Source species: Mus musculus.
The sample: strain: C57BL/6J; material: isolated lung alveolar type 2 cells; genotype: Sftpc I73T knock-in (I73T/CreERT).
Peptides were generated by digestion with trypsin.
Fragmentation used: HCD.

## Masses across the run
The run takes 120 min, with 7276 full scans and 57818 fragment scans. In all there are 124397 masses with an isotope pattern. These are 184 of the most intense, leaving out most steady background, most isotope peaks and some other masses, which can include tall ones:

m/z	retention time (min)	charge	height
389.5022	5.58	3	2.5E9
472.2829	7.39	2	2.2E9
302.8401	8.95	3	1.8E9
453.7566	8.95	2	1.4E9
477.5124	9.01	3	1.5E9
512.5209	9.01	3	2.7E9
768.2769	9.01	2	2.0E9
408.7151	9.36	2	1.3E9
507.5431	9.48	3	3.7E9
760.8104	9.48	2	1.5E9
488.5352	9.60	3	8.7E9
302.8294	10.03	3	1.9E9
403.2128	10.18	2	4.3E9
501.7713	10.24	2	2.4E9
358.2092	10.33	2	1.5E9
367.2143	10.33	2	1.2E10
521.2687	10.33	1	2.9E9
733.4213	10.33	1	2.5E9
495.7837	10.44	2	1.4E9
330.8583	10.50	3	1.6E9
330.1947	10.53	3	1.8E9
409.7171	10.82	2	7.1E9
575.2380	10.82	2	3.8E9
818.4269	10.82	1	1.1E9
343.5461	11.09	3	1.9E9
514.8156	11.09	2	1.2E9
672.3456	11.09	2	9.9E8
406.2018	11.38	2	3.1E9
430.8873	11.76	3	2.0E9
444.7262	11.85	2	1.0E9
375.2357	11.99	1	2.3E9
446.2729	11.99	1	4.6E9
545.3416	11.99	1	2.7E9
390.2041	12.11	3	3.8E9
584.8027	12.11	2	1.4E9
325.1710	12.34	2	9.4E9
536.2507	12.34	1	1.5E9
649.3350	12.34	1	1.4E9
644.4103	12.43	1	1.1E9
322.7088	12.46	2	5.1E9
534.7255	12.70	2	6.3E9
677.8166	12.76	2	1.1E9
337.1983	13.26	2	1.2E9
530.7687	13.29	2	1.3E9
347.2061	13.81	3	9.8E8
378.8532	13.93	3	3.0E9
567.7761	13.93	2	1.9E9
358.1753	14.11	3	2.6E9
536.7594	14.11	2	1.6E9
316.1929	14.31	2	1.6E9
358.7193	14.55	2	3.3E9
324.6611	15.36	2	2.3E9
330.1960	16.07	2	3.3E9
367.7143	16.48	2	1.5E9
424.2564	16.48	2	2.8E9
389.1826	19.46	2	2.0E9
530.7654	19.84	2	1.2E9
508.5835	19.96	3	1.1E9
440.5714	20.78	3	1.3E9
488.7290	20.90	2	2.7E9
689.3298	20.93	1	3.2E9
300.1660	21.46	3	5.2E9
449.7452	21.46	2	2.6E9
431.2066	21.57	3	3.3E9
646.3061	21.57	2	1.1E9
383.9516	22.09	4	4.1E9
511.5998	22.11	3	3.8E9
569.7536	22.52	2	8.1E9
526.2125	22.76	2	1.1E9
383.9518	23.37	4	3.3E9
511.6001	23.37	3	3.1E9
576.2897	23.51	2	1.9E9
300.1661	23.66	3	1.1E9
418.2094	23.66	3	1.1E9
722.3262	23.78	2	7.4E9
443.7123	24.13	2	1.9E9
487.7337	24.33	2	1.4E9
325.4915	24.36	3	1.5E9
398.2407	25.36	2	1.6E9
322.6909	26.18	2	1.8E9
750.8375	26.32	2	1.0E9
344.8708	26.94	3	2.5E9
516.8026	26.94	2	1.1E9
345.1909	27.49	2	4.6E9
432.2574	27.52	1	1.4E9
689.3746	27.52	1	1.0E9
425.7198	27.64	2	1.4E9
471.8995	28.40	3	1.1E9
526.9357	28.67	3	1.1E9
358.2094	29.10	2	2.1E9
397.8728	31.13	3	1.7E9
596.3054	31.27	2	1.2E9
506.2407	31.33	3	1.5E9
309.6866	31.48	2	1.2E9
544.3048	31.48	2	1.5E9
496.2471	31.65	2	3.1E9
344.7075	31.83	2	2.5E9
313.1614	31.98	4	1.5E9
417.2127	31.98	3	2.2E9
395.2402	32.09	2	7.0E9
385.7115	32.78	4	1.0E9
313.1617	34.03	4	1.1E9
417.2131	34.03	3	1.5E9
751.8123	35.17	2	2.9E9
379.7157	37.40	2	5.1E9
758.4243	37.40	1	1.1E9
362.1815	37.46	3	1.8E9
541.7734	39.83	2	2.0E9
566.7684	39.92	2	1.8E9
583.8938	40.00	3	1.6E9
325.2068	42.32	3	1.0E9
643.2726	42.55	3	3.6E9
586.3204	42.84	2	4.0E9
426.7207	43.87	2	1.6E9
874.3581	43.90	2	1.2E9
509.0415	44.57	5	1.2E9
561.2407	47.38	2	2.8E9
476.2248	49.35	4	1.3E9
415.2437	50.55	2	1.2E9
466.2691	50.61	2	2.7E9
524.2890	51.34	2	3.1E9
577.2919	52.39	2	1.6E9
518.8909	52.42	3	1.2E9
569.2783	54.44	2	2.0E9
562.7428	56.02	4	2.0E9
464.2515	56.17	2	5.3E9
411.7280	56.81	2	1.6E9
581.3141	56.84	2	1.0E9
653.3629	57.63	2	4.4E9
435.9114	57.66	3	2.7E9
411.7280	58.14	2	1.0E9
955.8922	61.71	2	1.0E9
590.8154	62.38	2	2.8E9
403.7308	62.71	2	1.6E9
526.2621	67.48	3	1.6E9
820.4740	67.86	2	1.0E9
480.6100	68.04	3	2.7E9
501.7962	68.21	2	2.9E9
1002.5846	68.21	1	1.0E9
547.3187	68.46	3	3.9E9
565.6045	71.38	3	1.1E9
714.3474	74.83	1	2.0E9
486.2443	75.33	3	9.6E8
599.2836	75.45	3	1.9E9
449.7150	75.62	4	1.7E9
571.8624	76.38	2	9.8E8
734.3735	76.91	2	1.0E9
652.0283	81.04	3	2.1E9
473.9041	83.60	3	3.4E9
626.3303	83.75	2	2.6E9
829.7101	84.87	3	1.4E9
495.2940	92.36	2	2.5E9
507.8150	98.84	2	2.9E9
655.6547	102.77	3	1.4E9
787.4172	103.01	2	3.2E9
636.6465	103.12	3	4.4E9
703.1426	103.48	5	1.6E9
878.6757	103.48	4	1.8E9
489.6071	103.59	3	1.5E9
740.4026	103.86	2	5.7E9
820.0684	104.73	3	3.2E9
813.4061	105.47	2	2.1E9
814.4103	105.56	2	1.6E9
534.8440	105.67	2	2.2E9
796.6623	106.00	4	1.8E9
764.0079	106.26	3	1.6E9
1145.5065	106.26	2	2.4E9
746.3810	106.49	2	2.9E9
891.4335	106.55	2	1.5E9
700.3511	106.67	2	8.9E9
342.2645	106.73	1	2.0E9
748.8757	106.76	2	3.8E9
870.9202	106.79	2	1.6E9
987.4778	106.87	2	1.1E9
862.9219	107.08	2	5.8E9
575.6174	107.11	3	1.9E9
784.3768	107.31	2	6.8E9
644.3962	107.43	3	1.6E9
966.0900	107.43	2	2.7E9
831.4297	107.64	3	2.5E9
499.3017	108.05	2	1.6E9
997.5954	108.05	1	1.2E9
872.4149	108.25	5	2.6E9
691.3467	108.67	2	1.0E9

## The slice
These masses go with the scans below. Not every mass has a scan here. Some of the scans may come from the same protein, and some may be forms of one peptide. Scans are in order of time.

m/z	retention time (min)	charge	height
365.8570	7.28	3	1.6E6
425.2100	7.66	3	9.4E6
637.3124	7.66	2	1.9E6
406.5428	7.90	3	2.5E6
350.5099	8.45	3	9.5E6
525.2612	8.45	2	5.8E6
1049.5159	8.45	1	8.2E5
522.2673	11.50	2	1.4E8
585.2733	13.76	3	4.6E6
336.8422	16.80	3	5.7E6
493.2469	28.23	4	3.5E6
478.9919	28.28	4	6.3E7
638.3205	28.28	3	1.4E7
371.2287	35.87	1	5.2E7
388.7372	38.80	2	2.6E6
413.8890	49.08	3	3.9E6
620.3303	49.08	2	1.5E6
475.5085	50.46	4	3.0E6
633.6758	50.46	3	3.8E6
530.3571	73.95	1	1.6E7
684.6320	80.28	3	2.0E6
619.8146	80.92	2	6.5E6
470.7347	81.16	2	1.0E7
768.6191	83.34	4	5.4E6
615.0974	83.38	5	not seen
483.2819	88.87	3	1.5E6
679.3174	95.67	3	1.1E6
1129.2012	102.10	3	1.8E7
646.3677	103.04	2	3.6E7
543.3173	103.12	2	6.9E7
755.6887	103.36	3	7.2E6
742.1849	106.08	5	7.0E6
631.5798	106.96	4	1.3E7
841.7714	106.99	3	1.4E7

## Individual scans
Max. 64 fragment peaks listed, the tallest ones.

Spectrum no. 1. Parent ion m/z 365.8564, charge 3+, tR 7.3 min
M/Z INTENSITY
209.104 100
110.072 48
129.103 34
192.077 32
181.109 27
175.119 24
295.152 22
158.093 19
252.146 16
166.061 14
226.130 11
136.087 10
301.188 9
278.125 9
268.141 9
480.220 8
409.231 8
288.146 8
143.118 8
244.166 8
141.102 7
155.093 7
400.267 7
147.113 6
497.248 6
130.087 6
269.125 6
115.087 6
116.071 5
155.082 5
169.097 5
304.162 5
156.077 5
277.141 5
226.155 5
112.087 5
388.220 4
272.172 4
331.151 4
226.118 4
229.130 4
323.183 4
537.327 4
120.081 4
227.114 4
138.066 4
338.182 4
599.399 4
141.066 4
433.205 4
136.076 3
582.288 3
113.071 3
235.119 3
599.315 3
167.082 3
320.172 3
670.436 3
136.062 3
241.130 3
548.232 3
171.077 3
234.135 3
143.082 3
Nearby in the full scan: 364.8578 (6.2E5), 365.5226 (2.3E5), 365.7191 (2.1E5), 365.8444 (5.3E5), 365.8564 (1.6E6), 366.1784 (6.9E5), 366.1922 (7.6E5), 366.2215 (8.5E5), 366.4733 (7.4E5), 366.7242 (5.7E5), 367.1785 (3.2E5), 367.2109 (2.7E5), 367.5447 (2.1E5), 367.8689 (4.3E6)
Best hit: QRPDPNSGPK (0.90)
Labelled peaks:
imm. R-NH3 112.087
y1-H2O 129.103
y1-NH3 130.087
y1 147.113
y2-H2O 226.155
y2 244.166
b2-NH3 268.141
y3 301.188
y4 388.220
b4-NH3 480.220
b4 497.248
y6-NH3 582.288
y6 599.315

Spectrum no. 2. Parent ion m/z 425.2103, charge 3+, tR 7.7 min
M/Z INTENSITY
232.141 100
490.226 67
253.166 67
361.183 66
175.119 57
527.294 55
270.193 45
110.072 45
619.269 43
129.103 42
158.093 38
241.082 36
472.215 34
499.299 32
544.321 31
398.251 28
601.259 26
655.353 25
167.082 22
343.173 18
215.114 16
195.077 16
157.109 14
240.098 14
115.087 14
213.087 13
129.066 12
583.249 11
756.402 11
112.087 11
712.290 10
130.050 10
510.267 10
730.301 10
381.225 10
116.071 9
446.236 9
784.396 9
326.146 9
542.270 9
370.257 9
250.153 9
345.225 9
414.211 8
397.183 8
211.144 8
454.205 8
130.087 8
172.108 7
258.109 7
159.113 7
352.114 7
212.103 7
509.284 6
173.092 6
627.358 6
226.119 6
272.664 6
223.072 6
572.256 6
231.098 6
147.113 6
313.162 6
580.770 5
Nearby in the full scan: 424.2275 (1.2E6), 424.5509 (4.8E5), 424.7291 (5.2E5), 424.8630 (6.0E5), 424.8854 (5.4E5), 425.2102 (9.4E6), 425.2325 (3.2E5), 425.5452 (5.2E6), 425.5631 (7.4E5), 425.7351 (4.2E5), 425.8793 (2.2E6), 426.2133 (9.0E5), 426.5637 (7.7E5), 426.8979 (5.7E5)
Best hit: LRQEQEEEGR (0.99)
Labelled peaks:
imm. R-NH3 112.087
y1-H2O 157.109
y1-NH3 158.093
y1 175.119
y2-NH3 215.114
y2 232.141
int. QE-H2O 240.098
b2-NH3 253.166
int. QE 258.109
b2 270.193
y3-H2O 343.173
y3 361.183
a3 370.257
b3-NH3 381.225
b3 398.251
int. RQE 414.211
y4-H2O 472.215
y4 490.226
a4 499.299
b4-H2O 509.284
b4-NH3 510.267
b4 527.294
int. RQEQ 542.270
y9-NH3++ 572.256
y9++ 580.770
y5-H2O 601.259
y5 619.269
a5 627.358
b5 655.353
y6-NH3 730.301
a6 756.402
b6 784.396

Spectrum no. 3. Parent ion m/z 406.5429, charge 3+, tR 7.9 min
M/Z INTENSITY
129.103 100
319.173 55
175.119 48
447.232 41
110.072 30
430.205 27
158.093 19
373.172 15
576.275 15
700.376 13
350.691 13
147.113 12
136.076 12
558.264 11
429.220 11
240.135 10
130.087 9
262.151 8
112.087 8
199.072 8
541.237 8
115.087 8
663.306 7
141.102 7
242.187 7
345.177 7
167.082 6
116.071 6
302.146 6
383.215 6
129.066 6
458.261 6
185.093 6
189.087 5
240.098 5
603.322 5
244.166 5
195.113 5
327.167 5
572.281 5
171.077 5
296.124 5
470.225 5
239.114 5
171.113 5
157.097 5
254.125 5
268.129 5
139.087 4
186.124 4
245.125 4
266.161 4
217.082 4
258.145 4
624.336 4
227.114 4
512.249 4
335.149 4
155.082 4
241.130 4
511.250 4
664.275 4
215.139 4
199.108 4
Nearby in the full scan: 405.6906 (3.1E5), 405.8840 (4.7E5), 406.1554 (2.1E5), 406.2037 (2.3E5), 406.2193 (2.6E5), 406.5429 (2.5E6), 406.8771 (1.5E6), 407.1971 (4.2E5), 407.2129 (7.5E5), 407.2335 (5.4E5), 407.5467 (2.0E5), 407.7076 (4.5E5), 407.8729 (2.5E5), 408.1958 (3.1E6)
Best hit: IKESPSEQGSR (0.95)
Labelled peaks:
imm. R-NH3 112.087
y1-NH3 158.093
y1 175.119
b2 242.187
y2-NH3 245.125
y2 262.151
y3-NH3 302.146
y3 319.173
int. KES-H2O 327.167
int. KES 345.177
y4-H2O 429.220
y4-NH3 430.205
y4 447.232
b4 458.261
b9-NH3++ 470.225
y5-H2O 558.264
y5 576.275
b6-H2O 624.336
y6 663.306

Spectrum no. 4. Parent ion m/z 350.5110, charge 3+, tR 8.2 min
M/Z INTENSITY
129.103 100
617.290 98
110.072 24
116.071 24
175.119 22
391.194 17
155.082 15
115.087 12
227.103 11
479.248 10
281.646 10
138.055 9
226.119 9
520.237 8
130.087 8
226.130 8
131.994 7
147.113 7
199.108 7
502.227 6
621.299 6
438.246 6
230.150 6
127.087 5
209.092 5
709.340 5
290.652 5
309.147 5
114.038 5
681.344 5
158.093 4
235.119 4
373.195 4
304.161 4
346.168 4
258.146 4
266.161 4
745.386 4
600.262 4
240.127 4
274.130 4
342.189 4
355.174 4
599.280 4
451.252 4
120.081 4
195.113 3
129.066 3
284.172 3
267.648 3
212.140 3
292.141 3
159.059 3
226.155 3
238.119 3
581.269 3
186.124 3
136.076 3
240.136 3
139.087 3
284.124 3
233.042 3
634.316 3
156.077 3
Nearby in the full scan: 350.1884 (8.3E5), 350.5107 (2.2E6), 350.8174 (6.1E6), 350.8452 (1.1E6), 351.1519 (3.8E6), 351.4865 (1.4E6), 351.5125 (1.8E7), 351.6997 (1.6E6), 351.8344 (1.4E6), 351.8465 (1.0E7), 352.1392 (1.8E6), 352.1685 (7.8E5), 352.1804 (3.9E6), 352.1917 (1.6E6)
Best hit: RQGHTEPQP (0.98)
Labelled peaks:
imm. H 110.072
y1 116.071
y2-H2O 226.119
y2-NH3 227.103
b4++ 240.127
b5-H2O++ 281.646
b5++ 290.652
b3 342.189
b6-H2O++ 346.168
b6++ 355.174
a4 451.252
b4 479.248
a6 681.344
b6 709.340

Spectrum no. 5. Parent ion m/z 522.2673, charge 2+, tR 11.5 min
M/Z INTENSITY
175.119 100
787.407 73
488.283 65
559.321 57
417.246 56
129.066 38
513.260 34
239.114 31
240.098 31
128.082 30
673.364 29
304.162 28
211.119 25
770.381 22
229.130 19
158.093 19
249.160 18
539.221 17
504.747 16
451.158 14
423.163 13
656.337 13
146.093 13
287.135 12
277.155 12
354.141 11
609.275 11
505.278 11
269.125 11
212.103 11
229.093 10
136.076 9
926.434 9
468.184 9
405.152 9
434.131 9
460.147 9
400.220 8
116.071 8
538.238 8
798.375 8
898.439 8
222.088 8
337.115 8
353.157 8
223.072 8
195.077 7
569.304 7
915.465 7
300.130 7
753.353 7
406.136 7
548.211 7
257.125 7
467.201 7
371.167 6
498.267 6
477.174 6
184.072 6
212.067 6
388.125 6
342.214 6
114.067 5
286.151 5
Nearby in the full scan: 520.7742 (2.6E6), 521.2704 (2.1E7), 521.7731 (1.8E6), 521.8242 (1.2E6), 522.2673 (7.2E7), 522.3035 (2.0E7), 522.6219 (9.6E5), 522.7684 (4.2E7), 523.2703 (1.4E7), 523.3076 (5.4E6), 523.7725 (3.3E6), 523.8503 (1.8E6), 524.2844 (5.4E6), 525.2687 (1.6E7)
Best hit: QQNNAALER (0.99)
Labelled peaks:
y1-NH3 158.093
y1 175.119
int. NN 229.093
a2 229.130
b2-H2O 239.114
b2-NH3 240.098
b2 257.125
y2-H2O 286.151
y2-NH3 287.135
int. NNA 300.130
y2 304.162
b3-H2O 353.157
b3-NH3 354.141
b3 371.167
y3-NH3 400.220
y3 417.246
b4-H2O 467.201
b4-NH3 468.184
y4 488.283
precursor-H2O++ 513.260
b5-H2O 538.238
b5-NH3 539.221
y5 559.321
b6-H2O 609.275
y6-NH3 656.337
y6 673.364
y7-NH3 770.381
y7 787.407
y8-NH3 898.439
y8 915.465

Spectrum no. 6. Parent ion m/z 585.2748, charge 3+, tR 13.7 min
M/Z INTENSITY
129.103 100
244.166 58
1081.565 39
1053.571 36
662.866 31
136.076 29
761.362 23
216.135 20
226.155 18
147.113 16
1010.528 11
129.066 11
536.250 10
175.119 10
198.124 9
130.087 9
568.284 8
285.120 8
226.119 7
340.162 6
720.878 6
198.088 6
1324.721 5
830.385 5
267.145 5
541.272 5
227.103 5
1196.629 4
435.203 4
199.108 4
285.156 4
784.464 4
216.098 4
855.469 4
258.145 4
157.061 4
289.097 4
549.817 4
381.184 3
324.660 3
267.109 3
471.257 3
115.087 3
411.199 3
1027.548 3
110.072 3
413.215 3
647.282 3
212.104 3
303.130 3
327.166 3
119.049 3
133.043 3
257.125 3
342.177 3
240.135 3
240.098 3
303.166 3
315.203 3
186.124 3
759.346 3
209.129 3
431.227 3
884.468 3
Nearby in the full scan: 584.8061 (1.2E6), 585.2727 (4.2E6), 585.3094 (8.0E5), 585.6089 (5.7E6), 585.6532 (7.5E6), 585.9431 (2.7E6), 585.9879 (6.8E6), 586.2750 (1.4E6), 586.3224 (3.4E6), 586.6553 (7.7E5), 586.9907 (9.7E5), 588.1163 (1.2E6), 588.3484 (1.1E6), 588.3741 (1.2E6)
Best hit: AGKVDC(cam)QAYPQTC(cam)QK (0.99)
Labelled peaks:
b2 129.066
y1-H2O 129.103
y1-NH3 130.087
imm. C(cam) 133.043
imm. Y 136.076
y1 147.113
b3-NH3 240.135
y2-NH3 258.145
int. PQT 327.166
y6++ 381.184
y3 435.203
b5 471.257
y4 536.250
y5-NH3 647.282
b7 759.346
y6 761.362
b8 830.385

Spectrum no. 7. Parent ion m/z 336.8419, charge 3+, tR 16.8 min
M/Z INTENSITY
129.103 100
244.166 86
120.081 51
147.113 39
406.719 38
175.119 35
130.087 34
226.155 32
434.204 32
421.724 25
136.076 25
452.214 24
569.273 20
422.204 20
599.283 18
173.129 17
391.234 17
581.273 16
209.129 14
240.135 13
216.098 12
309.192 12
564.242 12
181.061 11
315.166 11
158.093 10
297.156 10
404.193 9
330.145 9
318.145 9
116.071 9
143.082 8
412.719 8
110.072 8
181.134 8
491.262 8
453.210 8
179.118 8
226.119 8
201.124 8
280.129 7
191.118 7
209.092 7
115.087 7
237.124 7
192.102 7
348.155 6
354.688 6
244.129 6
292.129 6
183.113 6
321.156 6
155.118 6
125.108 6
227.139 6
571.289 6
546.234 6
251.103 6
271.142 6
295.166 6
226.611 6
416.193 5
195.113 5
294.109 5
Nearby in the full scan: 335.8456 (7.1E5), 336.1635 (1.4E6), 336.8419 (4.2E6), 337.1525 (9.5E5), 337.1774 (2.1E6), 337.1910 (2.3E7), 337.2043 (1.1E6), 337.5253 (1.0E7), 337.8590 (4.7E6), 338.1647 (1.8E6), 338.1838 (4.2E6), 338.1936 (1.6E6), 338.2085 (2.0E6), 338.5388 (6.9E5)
Best hit: DKALQDYR (0.80) / KDALESAM(ox)K (0.15)
The evidence is split between these peptides.
Labelled peaks, taking the likeliest candidate:
imm. Y 136.076
y1-NH3 158.093
y1 175.119
b2-H2O 226.119
b2 244.129
b3-H2O 297.156
b3 315.166
y2-NH3 321.156
y3 453.210
y4-NH3 564.242
y4 581.273

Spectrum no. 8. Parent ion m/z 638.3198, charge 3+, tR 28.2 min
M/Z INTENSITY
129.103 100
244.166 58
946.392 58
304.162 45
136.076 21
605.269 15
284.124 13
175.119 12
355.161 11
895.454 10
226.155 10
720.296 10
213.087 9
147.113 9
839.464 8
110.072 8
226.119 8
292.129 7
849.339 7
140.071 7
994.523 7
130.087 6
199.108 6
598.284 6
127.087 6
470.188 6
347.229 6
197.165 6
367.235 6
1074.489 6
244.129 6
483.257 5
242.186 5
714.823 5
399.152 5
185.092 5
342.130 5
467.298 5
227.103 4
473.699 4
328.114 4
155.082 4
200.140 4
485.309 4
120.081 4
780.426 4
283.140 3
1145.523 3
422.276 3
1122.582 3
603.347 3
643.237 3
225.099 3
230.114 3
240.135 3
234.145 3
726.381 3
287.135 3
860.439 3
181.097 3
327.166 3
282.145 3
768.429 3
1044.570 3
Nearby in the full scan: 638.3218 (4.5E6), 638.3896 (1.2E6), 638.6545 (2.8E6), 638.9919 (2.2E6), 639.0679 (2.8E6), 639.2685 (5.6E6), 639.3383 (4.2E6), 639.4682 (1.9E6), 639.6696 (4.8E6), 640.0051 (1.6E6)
Best hit: KIKDPDAAKPEDWDER (0.99)
Labelled peaks:
y1 175.119
b2 242.186
int. PDA 284.124
y2-NH3 287.135
y2 304.162
int. DPD 328.114
int. PED 342.130
int. PDAA 355.161
int. DPDA 399.152
b4-H2O 467.298
y7++ 473.699
int. PDAAK 483.257
b4 485.309
y4 605.269
int. PEDWD 643.237
y12++ 714.823
y5 720.296
b7 768.429
b8 839.464
y6 849.339
y7 946.392
y8 1074.489
y9 1145.523

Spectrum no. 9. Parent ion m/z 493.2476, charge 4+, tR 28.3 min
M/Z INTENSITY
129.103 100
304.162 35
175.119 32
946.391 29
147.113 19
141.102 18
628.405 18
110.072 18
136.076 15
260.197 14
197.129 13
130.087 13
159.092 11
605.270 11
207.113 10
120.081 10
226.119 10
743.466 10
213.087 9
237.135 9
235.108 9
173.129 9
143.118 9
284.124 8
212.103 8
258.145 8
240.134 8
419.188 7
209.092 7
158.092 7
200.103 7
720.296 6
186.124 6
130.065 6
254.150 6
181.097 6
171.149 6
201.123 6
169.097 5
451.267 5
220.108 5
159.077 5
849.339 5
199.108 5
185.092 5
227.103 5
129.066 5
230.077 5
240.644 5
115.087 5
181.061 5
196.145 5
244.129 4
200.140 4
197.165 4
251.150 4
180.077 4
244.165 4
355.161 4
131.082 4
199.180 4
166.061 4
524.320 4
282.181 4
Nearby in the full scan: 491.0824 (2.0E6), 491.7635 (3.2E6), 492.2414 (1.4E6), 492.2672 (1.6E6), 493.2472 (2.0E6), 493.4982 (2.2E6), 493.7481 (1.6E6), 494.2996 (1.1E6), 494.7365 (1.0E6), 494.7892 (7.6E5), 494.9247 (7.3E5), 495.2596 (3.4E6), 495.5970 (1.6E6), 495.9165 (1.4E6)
Relative to scan 8, this peptide measures about 57.02 Da heavier. The peaks in common include that scan's y1, y2, y4, y5, y6 and y7.
Best hit: (cam)-KIKDPDAAKPEDWDER (0.50) / K(cam)IKDPDAAKPEDWDER (0.25) / KIK(cam)DPDAAKPEDWDER (0.10)
The site of the modification is ambiguous.
Labelled peaks, taking the likeliest candidate:
b2-H2O++ 141.102
y1-NH3 158.092
imm. W 159.092
y1 175.119
b1 186.124
b2-NH3 282.181
int. PDA 284.124
y2 304.162
int. PDAA 355.161
y3 419.188
b4-H2O 524.320
y4 605.270
y5 720.296
y6 849.339
y7 946.391

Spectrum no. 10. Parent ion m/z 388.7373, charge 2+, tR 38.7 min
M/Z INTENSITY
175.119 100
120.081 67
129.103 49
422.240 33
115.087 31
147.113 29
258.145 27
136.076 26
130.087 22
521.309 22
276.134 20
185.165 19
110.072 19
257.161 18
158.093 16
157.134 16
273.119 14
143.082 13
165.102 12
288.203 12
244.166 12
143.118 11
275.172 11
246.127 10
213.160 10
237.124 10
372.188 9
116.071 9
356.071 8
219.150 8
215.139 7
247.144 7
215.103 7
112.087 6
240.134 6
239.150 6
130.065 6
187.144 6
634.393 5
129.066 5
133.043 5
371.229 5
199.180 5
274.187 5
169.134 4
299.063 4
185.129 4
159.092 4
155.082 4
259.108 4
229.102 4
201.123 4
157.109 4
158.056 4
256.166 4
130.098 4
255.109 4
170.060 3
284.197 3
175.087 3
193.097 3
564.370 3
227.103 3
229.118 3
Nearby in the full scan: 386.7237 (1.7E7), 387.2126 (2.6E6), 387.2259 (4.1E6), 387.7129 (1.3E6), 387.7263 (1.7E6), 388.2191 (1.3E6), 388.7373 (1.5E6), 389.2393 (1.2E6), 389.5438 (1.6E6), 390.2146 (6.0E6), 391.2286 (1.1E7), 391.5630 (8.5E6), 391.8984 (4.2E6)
Best hit: AAIVFQK (0.98)
Labelled peaks:
a2 115.087
imm. F 120.081
y1-H2O 129.103
y1-NH3 130.087
b2 143.082
y1 147.113
b3 256.166
y2-H2O 257.161
y2-NH3 258.145
y2 275.172
int. AIV 284.197
y3 422.240
y4 521.309
y5 634.393

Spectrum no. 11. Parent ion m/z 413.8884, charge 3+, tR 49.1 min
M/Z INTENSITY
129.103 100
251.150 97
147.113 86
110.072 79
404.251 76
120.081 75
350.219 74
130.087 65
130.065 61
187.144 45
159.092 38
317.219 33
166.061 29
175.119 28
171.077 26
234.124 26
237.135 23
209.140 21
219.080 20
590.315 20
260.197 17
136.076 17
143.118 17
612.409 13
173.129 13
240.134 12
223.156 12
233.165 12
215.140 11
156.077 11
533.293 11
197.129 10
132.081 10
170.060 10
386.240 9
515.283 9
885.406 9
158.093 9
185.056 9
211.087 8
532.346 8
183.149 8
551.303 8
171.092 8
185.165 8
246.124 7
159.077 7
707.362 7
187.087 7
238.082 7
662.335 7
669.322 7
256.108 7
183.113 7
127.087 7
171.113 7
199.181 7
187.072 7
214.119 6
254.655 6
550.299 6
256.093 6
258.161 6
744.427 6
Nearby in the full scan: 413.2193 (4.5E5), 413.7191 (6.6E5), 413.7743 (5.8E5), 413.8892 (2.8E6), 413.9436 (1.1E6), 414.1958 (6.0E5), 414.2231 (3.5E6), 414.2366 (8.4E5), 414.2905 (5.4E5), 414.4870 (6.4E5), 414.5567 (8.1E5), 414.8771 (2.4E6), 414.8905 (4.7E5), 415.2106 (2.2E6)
Best hit: IHVWNGESGIK (0.99)
Labelled peaks:
imm. H 110.072
y1-H2O 129.103
y1-NH3 130.087
int. GI-CO 143.118
y1 147.113
int. GE-CO 159.077
imm. W 159.092
int. GI 171.113
int. GE 187.072
int. HV-CO 209.140
a2 223.156
int. HV 237.135
b2 251.150
y2 260.197
y3 317.219
b3 350.219
y4-H2O 386.240
y4 404.251
y5-H2O 515.283
y5 533.293
y6 590.315
b6 707.362

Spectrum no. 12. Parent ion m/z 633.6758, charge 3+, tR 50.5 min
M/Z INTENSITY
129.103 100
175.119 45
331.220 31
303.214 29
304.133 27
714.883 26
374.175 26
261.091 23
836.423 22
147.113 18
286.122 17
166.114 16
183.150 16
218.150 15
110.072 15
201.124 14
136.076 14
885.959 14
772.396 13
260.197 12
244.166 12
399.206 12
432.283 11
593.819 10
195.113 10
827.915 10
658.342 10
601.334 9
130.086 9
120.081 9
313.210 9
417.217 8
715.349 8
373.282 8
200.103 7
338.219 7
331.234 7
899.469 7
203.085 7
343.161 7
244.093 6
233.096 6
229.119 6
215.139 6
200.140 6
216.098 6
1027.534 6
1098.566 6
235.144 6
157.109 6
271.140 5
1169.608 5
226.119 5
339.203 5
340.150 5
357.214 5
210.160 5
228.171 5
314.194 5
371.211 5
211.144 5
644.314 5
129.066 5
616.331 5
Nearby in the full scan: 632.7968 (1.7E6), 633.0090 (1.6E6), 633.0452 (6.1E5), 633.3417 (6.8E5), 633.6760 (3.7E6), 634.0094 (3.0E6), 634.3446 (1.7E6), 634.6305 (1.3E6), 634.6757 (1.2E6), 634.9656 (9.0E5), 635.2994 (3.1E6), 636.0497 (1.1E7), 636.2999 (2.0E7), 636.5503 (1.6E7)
Best hit: KVQDLEAAQALAQSDRR (0.99)
Labelled peaks:
y1-H2O 157.109
y2++ 166.114
y1 175.119
b2-H2O 210.160
b2-NH3 211.144
b2 228.171
int. AAQ 271.140
y2-H2O 313.210
y2-NH3 314.194
y2 331.220
b3-H2O 338.219
b3-NH3 339.203
int. VQD 343.161
y11++ 593.819
y5-NH3 644.314
y12++ 658.342
y13++ 714.883
y6-NH3 715.349
y14++ 772.396
y15-NH3++ 827.915
y15++ 836.423
y16++ 885.959
y8-NH3 899.469
y9-NH3 1027.534
y10-NH3 1098.566
y11-NH3 1169.608

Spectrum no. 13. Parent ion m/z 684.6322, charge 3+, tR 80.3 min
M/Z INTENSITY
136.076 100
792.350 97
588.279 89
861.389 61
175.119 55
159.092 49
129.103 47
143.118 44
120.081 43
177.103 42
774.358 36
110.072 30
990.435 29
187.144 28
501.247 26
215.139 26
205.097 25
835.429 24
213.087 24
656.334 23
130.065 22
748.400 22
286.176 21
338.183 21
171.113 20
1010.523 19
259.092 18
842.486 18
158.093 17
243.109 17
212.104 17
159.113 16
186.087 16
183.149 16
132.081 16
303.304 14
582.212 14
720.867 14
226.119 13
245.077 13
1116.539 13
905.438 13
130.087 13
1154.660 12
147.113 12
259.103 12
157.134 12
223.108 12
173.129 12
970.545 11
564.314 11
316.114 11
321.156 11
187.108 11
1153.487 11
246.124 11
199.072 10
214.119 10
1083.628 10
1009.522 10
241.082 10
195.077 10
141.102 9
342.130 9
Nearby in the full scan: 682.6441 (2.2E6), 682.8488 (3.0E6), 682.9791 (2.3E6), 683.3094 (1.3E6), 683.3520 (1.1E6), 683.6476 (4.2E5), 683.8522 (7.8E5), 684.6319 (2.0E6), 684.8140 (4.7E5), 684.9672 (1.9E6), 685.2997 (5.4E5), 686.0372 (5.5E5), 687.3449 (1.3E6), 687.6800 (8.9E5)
Best hit: GLEDNQGGQYESWSYYR (0.99)
Labelled peaks:
imm. Y 136.076
a2 143.118
y1-NH3 158.093
imm. W 159.092
b2 171.113
y1 175.119
int. QGG 243.109
y2-NH3 321.156
y2 338.183
y3 501.247
y4 588.279
y5 774.358
y6 861.389
y7 990.435
y8 1153.487

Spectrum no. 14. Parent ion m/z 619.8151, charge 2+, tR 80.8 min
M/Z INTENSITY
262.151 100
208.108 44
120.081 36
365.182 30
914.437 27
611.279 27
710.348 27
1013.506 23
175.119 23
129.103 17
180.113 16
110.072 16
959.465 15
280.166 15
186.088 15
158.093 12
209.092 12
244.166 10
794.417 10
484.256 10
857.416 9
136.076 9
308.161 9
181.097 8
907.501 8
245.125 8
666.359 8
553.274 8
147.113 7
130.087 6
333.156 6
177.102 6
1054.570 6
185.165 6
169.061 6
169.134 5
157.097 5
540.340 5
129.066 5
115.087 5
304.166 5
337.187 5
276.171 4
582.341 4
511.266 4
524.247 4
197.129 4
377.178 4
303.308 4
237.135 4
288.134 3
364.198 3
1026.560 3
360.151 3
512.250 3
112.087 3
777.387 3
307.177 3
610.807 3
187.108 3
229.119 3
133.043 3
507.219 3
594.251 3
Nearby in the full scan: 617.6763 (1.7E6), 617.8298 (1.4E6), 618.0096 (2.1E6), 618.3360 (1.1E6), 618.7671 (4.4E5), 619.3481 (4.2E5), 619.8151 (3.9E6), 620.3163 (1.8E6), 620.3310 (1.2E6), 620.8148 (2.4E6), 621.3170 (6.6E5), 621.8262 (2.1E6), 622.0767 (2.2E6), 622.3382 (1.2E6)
Best hit: QPVGFVSFDSR (0.99)
Labelled peaks:
imm. R-NH3 112.087
imm. F 120.081
int. VG-CO 129.103
int. VG 157.097
y1-NH3 158.093
int. PV-CO 169.134
y1 175.119
int. VS 187.108
int. PV 197.129
b2-H2O 208.108
b2-NH3 209.092
y2-NH3 245.125
y2 262.151
int. VGF 304.166
b3-H2O 307.177
b3-NH3 308.161
y3-NH3 360.151
b4-H2O 364.198
b4-NH3 365.182
y3 377.178
y4-NH3 507.219
b5-H2O 511.266
b5-NH3 512.250
y4 524.247
y5-NH3 594.251
precursor-H2O++ 610.807
y5 611.279
y6 710.348
y7 857.416
y8 914.437
b9-H2O 959.465
y9 1013.506
Another precursor seems to contribute: GQFLQLSQYR/2 at m/z 620.33, with b2 186.088, b3 333.156, y4 553.274, y5 666.359, y6 794.417, y7 907.501, y8 1054.570

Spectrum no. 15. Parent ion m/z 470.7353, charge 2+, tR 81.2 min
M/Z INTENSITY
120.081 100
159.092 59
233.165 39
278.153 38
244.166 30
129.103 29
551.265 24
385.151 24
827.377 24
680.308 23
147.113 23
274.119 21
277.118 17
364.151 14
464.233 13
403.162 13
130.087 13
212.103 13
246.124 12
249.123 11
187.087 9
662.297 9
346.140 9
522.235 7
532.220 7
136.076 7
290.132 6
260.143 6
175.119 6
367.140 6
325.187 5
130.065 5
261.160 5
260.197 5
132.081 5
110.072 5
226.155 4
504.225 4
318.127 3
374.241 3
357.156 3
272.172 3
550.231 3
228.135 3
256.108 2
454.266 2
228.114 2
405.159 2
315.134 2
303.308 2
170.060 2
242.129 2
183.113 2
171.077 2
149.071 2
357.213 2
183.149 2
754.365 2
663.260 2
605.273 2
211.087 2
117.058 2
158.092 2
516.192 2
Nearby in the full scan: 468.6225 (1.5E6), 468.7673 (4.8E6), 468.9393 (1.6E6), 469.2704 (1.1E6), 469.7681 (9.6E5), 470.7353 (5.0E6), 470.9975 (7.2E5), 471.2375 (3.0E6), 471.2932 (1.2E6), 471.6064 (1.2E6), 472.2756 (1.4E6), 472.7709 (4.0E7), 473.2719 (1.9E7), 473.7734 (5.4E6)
Best hit: IFESWMK (0.99)
Labelled peaks:
imm. F 120.081
y1-H2O 129.103
y1-NH3 130.087
y1 147.113
imm. W 159.092
a2 233.165
int. SW-CO 246.124
int. FE-CO 249.123
int. SW-H2O 256.108
y2-H2O 260.143
b2 261.160
int. SW 274.119
int. FE 277.118
y2 278.153
int. WM-CO 290.132
int. WM 318.127
int. FES-H2O 346.140
int. FES 364.151
int. ESW-H2O 385.151
int. ESW 403.162
int. SWM 405.159
y3 464.233
int. FESW 550.231
y4 551.265
y5-H2O 662.297
y5 680.308
y6 827.377

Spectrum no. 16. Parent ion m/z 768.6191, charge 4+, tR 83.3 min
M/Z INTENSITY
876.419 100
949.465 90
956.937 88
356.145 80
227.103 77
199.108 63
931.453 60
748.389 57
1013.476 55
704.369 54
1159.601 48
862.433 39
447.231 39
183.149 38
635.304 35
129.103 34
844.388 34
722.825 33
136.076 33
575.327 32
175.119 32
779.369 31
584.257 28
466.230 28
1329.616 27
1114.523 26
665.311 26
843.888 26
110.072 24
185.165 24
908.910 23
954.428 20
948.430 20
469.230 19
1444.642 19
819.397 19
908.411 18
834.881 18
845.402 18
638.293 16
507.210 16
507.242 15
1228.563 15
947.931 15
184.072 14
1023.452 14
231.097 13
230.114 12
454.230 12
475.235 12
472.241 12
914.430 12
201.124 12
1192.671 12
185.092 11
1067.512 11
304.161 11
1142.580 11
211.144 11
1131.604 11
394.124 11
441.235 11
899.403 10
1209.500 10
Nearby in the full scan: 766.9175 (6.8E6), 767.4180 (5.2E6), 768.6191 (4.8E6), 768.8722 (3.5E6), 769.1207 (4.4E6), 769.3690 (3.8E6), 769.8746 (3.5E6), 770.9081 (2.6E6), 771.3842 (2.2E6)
Best hit: KLDDYLNSPLPEEIDTNTHGDEKGSQR (0.99)
Labelled peaks:
imm. H 110.072
imm. Y 136.076
y1 175.119
int. PL-CO 183.149
int. SP 185.092
int. PE-CO 199.108
int. PL 211.144
int. PE 227.103
int. PEE 356.145
int. DDY 394.124
y4 447.231
b4-H2O 454.230
b8-H2O++ 466.230
int. LPEE 469.230
b4 472.241
b8++ 475.235
int. LDDY 507.210
y9++ 507.242
y5 575.327
int. PEEID 584.257
b5 635.304
y17+++ 638.293
y12++ 665.311
y6 704.369
y13++ 722.825
b6 748.389
y14++ 779.369
y7 819.397
y15-H2O++ 834.881
y15++ 843.888
y15++ isotope 844.388
b7-NH3 845.402
b7 862.433
y8 876.419
y16-H2O++ 899.403
y16++ 908.411
y16++ isotope 908.910
b8-H2O 931.453
y17-H2O++ 947.931
y17-NH3++ 948.430
b8 949.465
y17++ 956.937
y9 1013.476
y10 1114.523
a10 1131.604
b10-NH3 1142.580
b10 1159.601
y11 1228.563
y12 1329.616
y13 1444.642

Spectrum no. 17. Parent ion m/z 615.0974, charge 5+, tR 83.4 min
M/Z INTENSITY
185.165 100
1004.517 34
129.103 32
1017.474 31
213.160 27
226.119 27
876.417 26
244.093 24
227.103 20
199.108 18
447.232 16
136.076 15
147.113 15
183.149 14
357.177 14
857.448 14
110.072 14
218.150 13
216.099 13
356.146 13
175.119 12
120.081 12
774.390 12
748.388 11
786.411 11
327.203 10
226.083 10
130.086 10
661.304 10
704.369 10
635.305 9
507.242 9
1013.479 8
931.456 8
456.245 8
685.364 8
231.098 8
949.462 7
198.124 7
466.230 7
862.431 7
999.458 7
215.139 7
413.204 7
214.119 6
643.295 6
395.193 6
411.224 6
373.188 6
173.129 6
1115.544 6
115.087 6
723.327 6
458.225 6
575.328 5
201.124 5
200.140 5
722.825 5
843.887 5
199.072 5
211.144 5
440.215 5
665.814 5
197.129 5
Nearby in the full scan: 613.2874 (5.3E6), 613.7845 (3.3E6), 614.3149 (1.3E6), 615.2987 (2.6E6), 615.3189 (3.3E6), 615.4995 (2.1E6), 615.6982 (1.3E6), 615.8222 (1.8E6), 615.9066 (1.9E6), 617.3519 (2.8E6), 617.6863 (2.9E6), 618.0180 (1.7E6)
The same neutral mass as scan 16, at another charge and at about the same time. The peaks in common include that scan's y4, y5, y6, y8, y9, y9++, y13++ and y15++.
Best hit: KLDDYLNSPLPEEIDTNTHGDEKGSQR (0.90)
Labelled peaks:
imm. H 110.072
imm. Y 136.076
y1 175.119
int. PEE 356.146
y3-NH3 373.188
y4 447.232
b8-H2O++ 466.230
y9++ 507.242
y5 575.328
b5 635.305
y6 704.369
y13++ 722.825
y13++ isotope 723.327
b6 748.388
y15++ 843.887
b7 862.431
y8 876.417
b8-H2O 931.456
b8 949.462
y9 1013.479

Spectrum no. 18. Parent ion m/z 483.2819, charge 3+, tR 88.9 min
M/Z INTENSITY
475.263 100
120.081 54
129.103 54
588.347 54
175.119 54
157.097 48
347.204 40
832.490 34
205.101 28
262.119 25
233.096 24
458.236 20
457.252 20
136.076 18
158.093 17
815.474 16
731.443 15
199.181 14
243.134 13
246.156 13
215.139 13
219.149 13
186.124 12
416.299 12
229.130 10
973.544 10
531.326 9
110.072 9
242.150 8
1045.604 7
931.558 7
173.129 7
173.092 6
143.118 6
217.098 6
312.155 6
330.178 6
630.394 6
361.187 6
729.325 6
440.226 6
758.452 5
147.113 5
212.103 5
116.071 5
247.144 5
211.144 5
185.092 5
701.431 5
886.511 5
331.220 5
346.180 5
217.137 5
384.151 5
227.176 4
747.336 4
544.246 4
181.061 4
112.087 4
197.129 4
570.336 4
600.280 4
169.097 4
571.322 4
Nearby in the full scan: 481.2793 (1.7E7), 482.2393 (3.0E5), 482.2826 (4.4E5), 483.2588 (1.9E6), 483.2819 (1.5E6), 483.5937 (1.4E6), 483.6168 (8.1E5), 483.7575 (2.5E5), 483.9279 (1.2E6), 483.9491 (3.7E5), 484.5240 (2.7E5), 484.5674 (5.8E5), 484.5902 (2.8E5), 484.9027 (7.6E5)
Best hit: GVVFNVTTVDLKR (0.99)
Labelled peaks:
imm. R-NH3 112.087
imm. F 120.081
a2 129.103
b2 157.097
y1-NH3 158.093
y1 175.119
int. VFN 361.187
y3 416.299
y4 531.326
y5 630.394
y6 731.443
y7 832.490
y8 931.558
y9 1045.604

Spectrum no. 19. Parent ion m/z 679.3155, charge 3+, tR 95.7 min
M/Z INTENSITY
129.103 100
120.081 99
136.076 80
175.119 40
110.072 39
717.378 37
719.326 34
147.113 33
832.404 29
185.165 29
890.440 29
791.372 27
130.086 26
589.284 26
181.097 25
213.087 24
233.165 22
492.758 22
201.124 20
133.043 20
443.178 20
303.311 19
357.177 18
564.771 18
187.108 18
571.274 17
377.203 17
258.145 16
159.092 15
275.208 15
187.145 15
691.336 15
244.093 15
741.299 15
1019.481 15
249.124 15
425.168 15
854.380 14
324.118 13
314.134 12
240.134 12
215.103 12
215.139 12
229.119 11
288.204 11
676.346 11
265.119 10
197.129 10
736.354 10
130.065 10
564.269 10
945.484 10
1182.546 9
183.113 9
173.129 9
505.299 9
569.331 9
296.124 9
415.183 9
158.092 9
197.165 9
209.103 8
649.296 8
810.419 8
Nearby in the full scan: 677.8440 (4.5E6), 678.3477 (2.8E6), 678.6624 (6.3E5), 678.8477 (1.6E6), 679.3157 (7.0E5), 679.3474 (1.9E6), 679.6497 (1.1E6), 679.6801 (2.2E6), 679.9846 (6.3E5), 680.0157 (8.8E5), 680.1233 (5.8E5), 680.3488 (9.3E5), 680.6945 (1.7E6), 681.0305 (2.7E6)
Best hit: GHC(cam)VTGEIYEVDEQMLR (0.99)
Labelled peaks:
imm. H 110.072
imm. C(cam) 133.043
imm. Y 136.076
y1-NH3 158.092
y1 175.119
int. VTG-H2O 240.134
int. VTG 258.145
y2 288.204
y5 676.346
b7 741.299
y6 791.372
y14-H2O++ 832.404
b8 854.380
y7 890.440
y8 1019.481
y9 1182.546

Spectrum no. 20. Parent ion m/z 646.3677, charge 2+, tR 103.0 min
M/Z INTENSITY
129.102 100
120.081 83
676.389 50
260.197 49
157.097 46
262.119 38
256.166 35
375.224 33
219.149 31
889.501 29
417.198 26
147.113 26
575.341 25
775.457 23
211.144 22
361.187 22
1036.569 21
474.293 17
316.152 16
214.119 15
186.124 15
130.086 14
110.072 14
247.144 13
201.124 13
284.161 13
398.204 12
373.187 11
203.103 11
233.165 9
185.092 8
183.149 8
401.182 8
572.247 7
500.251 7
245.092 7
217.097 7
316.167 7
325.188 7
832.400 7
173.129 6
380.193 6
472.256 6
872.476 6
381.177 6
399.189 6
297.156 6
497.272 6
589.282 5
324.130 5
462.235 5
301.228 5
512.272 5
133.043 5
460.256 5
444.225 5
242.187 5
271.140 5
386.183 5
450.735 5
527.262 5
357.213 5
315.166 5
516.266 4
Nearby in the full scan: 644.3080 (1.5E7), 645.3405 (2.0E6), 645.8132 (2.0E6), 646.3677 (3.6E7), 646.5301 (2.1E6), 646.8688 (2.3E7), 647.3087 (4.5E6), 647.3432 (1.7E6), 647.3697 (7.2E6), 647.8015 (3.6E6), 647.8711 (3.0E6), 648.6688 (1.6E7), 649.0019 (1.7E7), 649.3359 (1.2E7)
Against scan 18, this peptide measures about 156.10 Da lighter. Shared peaks include scan 18's b2. Shifted by that mass: scan 18's y3 to 260.197 (y2 here), y4 to 375.224 (y3 here), y5 to 474.293 (y4 here), y6 to 575.341 (y5 here), y7 to 676.389 (y6 here).
Best hit: GVVFNVTTVDLK (0.99)
Labelled peaks:
imm. F 120.081
a2 129.102
y1-NH3 130.086
y1 147.113
b2 157.097
int. VT-CO 173.129
int. TT-H2O 185.092
int. NV-CO 186.124
int. VT 201.124
int. TT 203.103
int. NV 214.119
int. VF-CO 219.149
y2-H2O 242.187
int. VF 247.144
b3 256.166
y2 260.197
int. FN 262.119
int. NVT-H2O 297.156
int. NVT 315.166
int. TVD 316.152
y3-H2O 357.213
int. VFN 361.187
y3 375.224
int. TTVD 417.198
int. VVFN 460.256
int. FNVT 462.235
y4 474.293
b5-NH3 500.251
y5 575.341
y6 676.389
y7 775.457
y8-NH3 872.476
y8 889.501
y9 1036.569

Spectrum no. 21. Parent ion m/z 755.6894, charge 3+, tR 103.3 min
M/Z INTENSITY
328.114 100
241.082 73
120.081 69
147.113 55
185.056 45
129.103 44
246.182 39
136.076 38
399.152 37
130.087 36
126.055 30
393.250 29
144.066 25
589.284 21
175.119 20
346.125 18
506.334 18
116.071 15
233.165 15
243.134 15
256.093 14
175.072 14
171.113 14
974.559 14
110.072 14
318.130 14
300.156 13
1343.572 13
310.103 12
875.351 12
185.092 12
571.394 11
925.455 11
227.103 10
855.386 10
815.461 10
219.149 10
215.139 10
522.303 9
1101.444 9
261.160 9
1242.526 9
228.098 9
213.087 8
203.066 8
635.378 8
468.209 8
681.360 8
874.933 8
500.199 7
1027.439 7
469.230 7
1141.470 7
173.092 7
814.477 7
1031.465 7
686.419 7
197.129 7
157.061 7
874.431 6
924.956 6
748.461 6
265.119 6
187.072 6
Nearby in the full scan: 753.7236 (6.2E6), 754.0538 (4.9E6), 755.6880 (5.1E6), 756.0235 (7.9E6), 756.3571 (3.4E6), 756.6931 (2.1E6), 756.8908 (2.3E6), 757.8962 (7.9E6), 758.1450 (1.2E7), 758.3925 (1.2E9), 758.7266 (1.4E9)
Best hit: (ac)-TDSATTNGDDRDPEIELFVK (0.99)
Labelled peaks:
a1 116.071
imm. F 120.081
y1-H2O 129.103
y1-NH3 130.087
b1 144.066
y1 147.113
int. AT 173.092
int. DS-CO 175.072
int. DS-H2O 185.056
int. DP-CO 185.092
y3++ 197.129
int. DS 203.066
int. DP 213.087
int. EI-CO 215.139
int. PE 227.103
int. LF-CO 233.165
b2-H2O 241.082
int. EI 243.134
y2 246.182
int. LF 261.160
a3 318.130
b3-H2O 328.114
b3 346.125
y3 393.250
b4-H2O 399.152
int. PEIE 469.230
b5-H2O 500.199
y4 506.334
y5 635.378
y6 748.461
y15++ 874.431
y15++ isotope 874.933
y16++ 924.956
y16++ isotope 925.455
y8 974.559

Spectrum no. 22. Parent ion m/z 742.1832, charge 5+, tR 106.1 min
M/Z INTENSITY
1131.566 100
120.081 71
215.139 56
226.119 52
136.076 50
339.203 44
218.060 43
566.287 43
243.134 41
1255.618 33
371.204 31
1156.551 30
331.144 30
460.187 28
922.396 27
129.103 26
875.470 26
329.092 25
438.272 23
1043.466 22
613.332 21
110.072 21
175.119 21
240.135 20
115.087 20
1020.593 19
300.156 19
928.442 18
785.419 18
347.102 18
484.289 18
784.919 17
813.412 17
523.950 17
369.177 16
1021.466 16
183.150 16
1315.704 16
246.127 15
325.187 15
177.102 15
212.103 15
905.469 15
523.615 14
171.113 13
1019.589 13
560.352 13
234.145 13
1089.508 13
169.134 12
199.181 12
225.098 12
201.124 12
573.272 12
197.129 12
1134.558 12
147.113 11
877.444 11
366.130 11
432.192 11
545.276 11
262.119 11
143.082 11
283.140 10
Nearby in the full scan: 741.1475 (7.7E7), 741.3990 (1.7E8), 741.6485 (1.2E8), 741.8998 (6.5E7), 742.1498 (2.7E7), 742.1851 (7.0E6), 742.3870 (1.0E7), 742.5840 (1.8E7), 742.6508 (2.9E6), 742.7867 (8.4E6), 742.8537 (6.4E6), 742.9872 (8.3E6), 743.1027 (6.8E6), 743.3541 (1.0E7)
Best hit: AASAFFTYVSLNQEGKPMPVPQLVPETEDEKKR (0.60)
Labelled peaks:
a2 115.087
imm. F 120.081
imm. Y 136.076
b2 143.082
y1 175.119
b3-H2O 212.103
b4-H2O 283.140
int. VPQ 325.187
int. PQL 339.203
int. VPQL 438.272
y13+++ 523.615
y13+++ isotope 523.950
y4 560.352
y9++ 566.287
y13++ 784.919
y13++ isotope 785.419
y7 905.469
y9 1131.566

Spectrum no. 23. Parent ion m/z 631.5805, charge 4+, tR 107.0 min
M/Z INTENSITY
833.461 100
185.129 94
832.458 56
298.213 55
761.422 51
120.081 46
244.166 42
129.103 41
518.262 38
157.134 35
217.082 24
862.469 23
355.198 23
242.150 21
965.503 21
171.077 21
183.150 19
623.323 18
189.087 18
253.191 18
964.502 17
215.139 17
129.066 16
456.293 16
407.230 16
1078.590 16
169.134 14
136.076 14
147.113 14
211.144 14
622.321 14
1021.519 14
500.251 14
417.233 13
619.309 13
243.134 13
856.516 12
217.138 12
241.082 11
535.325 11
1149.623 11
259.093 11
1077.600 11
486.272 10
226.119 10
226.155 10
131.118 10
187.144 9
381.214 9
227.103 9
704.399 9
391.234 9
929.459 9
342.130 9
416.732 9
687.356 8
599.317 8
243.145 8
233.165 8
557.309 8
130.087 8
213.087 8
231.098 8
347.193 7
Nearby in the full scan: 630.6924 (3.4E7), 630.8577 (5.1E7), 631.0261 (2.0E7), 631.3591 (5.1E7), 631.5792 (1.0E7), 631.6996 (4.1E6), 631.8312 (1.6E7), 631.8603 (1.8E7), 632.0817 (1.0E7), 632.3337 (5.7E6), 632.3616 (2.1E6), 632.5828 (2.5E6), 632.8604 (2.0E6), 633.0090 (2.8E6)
Best hit: TDVNKIEEFLEETLTPEKYPK (0.90)
Labelled peaks:
imm. F 120.081
y1-H2O 129.103
y1-NH3 130.087
imm. Y 136.076
y1 147.113
a2 189.087
b2 217.082
y2-H2O 226.155
y2 244.166
int. PEK 355.198
y6++ 381.214
y3 407.230
int. PEKY 518.262
y4 535.325
y6 761.422
y7 862.469
b8 929.459
Another precursor seems to contribute: IALMPLFQAEK/2 at m/z 630.86, with b2 185.129, b3 298.213, y3 347.193, y5 622.321, y7 832.458

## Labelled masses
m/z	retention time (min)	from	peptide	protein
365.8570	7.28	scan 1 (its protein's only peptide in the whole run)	QRPDPNSGPK	Slc38a10 (rests on one peptide)
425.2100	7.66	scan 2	LRQEQEEEGR	Acot7
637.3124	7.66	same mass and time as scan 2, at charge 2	LRQEQEEEGR	Acot7
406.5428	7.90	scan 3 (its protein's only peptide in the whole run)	IKESPSEQGSR	Clmn (rests on one peptide)
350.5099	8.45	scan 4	RQGHTEPQP	Acot7
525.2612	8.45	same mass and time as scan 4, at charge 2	RQGHTEPQP	Acot7
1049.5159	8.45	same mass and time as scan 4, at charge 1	RQGHTEPQP	Acot7
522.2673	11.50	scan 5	QQNNAALER	Clic5
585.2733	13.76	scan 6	AGKVDC(cam)QAYPQTC(cam)QK	Dnajc10
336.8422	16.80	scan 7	DKALQDYR (uncertain)	-
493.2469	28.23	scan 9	(cam)-KIKDPDAAKPEDWDER (site uncertain)	Calr
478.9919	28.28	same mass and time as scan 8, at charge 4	KIKDPDAAKPEDWDER	Calr
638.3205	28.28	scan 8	KIKDPDAAKPEDWDER	Calr
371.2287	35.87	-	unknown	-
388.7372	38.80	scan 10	AAIVFQK	Myo5b (or a close relative)
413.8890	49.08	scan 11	IHVWNGESGIK	Wdr82
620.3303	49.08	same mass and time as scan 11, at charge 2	IHVWNGESGIK	Wdr82
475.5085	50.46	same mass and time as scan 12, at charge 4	KVQDLEAAQALAQSDRR	Myo5b
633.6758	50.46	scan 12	KVQDLEAAQALAQSDRR	Myo5b
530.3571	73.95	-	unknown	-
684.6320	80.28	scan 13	GLEDNQGGQYESWSYYR	Dnajc10
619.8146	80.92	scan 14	QPVGFVSFDSR	Rbpms
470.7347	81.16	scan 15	IFESWMK	Cd74
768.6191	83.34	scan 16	KLDDYLNSPLPEEIDTNTHGDEKGSQR	Clic5
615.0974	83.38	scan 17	KLDDYLNSPLPEEIDTNTHGDEKGSQR	Clic5
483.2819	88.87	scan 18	GVVFNVTTVDLKR	Clic5
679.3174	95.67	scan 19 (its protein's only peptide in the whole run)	GHC(cam)VTGEIYEVDEQMLR	Ggact (rests on one peptide)
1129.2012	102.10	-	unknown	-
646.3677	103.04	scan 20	GVVFNVTTVDLK	Clic5
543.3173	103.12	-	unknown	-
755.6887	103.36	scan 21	(ac)-TDSATTNGDDRDPEIELFVK	Clic5
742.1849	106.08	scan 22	AASAFFTYVSLNQEGKPMPVPQLVPETEDEKKR (uncertain)	Acot7, if the peptide is right
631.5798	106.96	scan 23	TDVNKIEEFLEETLTPEKYPK	Clic5
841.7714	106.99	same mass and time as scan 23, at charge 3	TDVNKIEEFLEETLTPEKYPK	Clic5

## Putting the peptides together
- Scans 2 and 4: 2 peptides of Cytosolic acyl coenzyme A thioester hydrolase (Acot7, Q91V12). These scans cover residues 183-192 and 373-381 of its 381 residues. Scan 22 may belong here too.
- Scans 5, 16, 17, 18, 20, 21 and 23: 6 peptides of Chloride intracellular channel protein 5 (Clic5, Q8BXK9). These scans cover residues 2-21, 46-58, 83-103, 131-139 and 147-173 of its 251 residues.
- Scans 6 and 13: 2 peptides of DnaJ homolog subfamily C member 10 (Dnajc10, Q9DC23). These scans cover residues 103-119 and 723-737 of its 793 residues.
- Scans 10 and 12: 2 peptides of Unconventional myosin-Vb (Myo5b, P21271). These scans cover residues 816-822 and 1403-1419 of its 1818 residues. 1 of the peptides could also come from a close relative.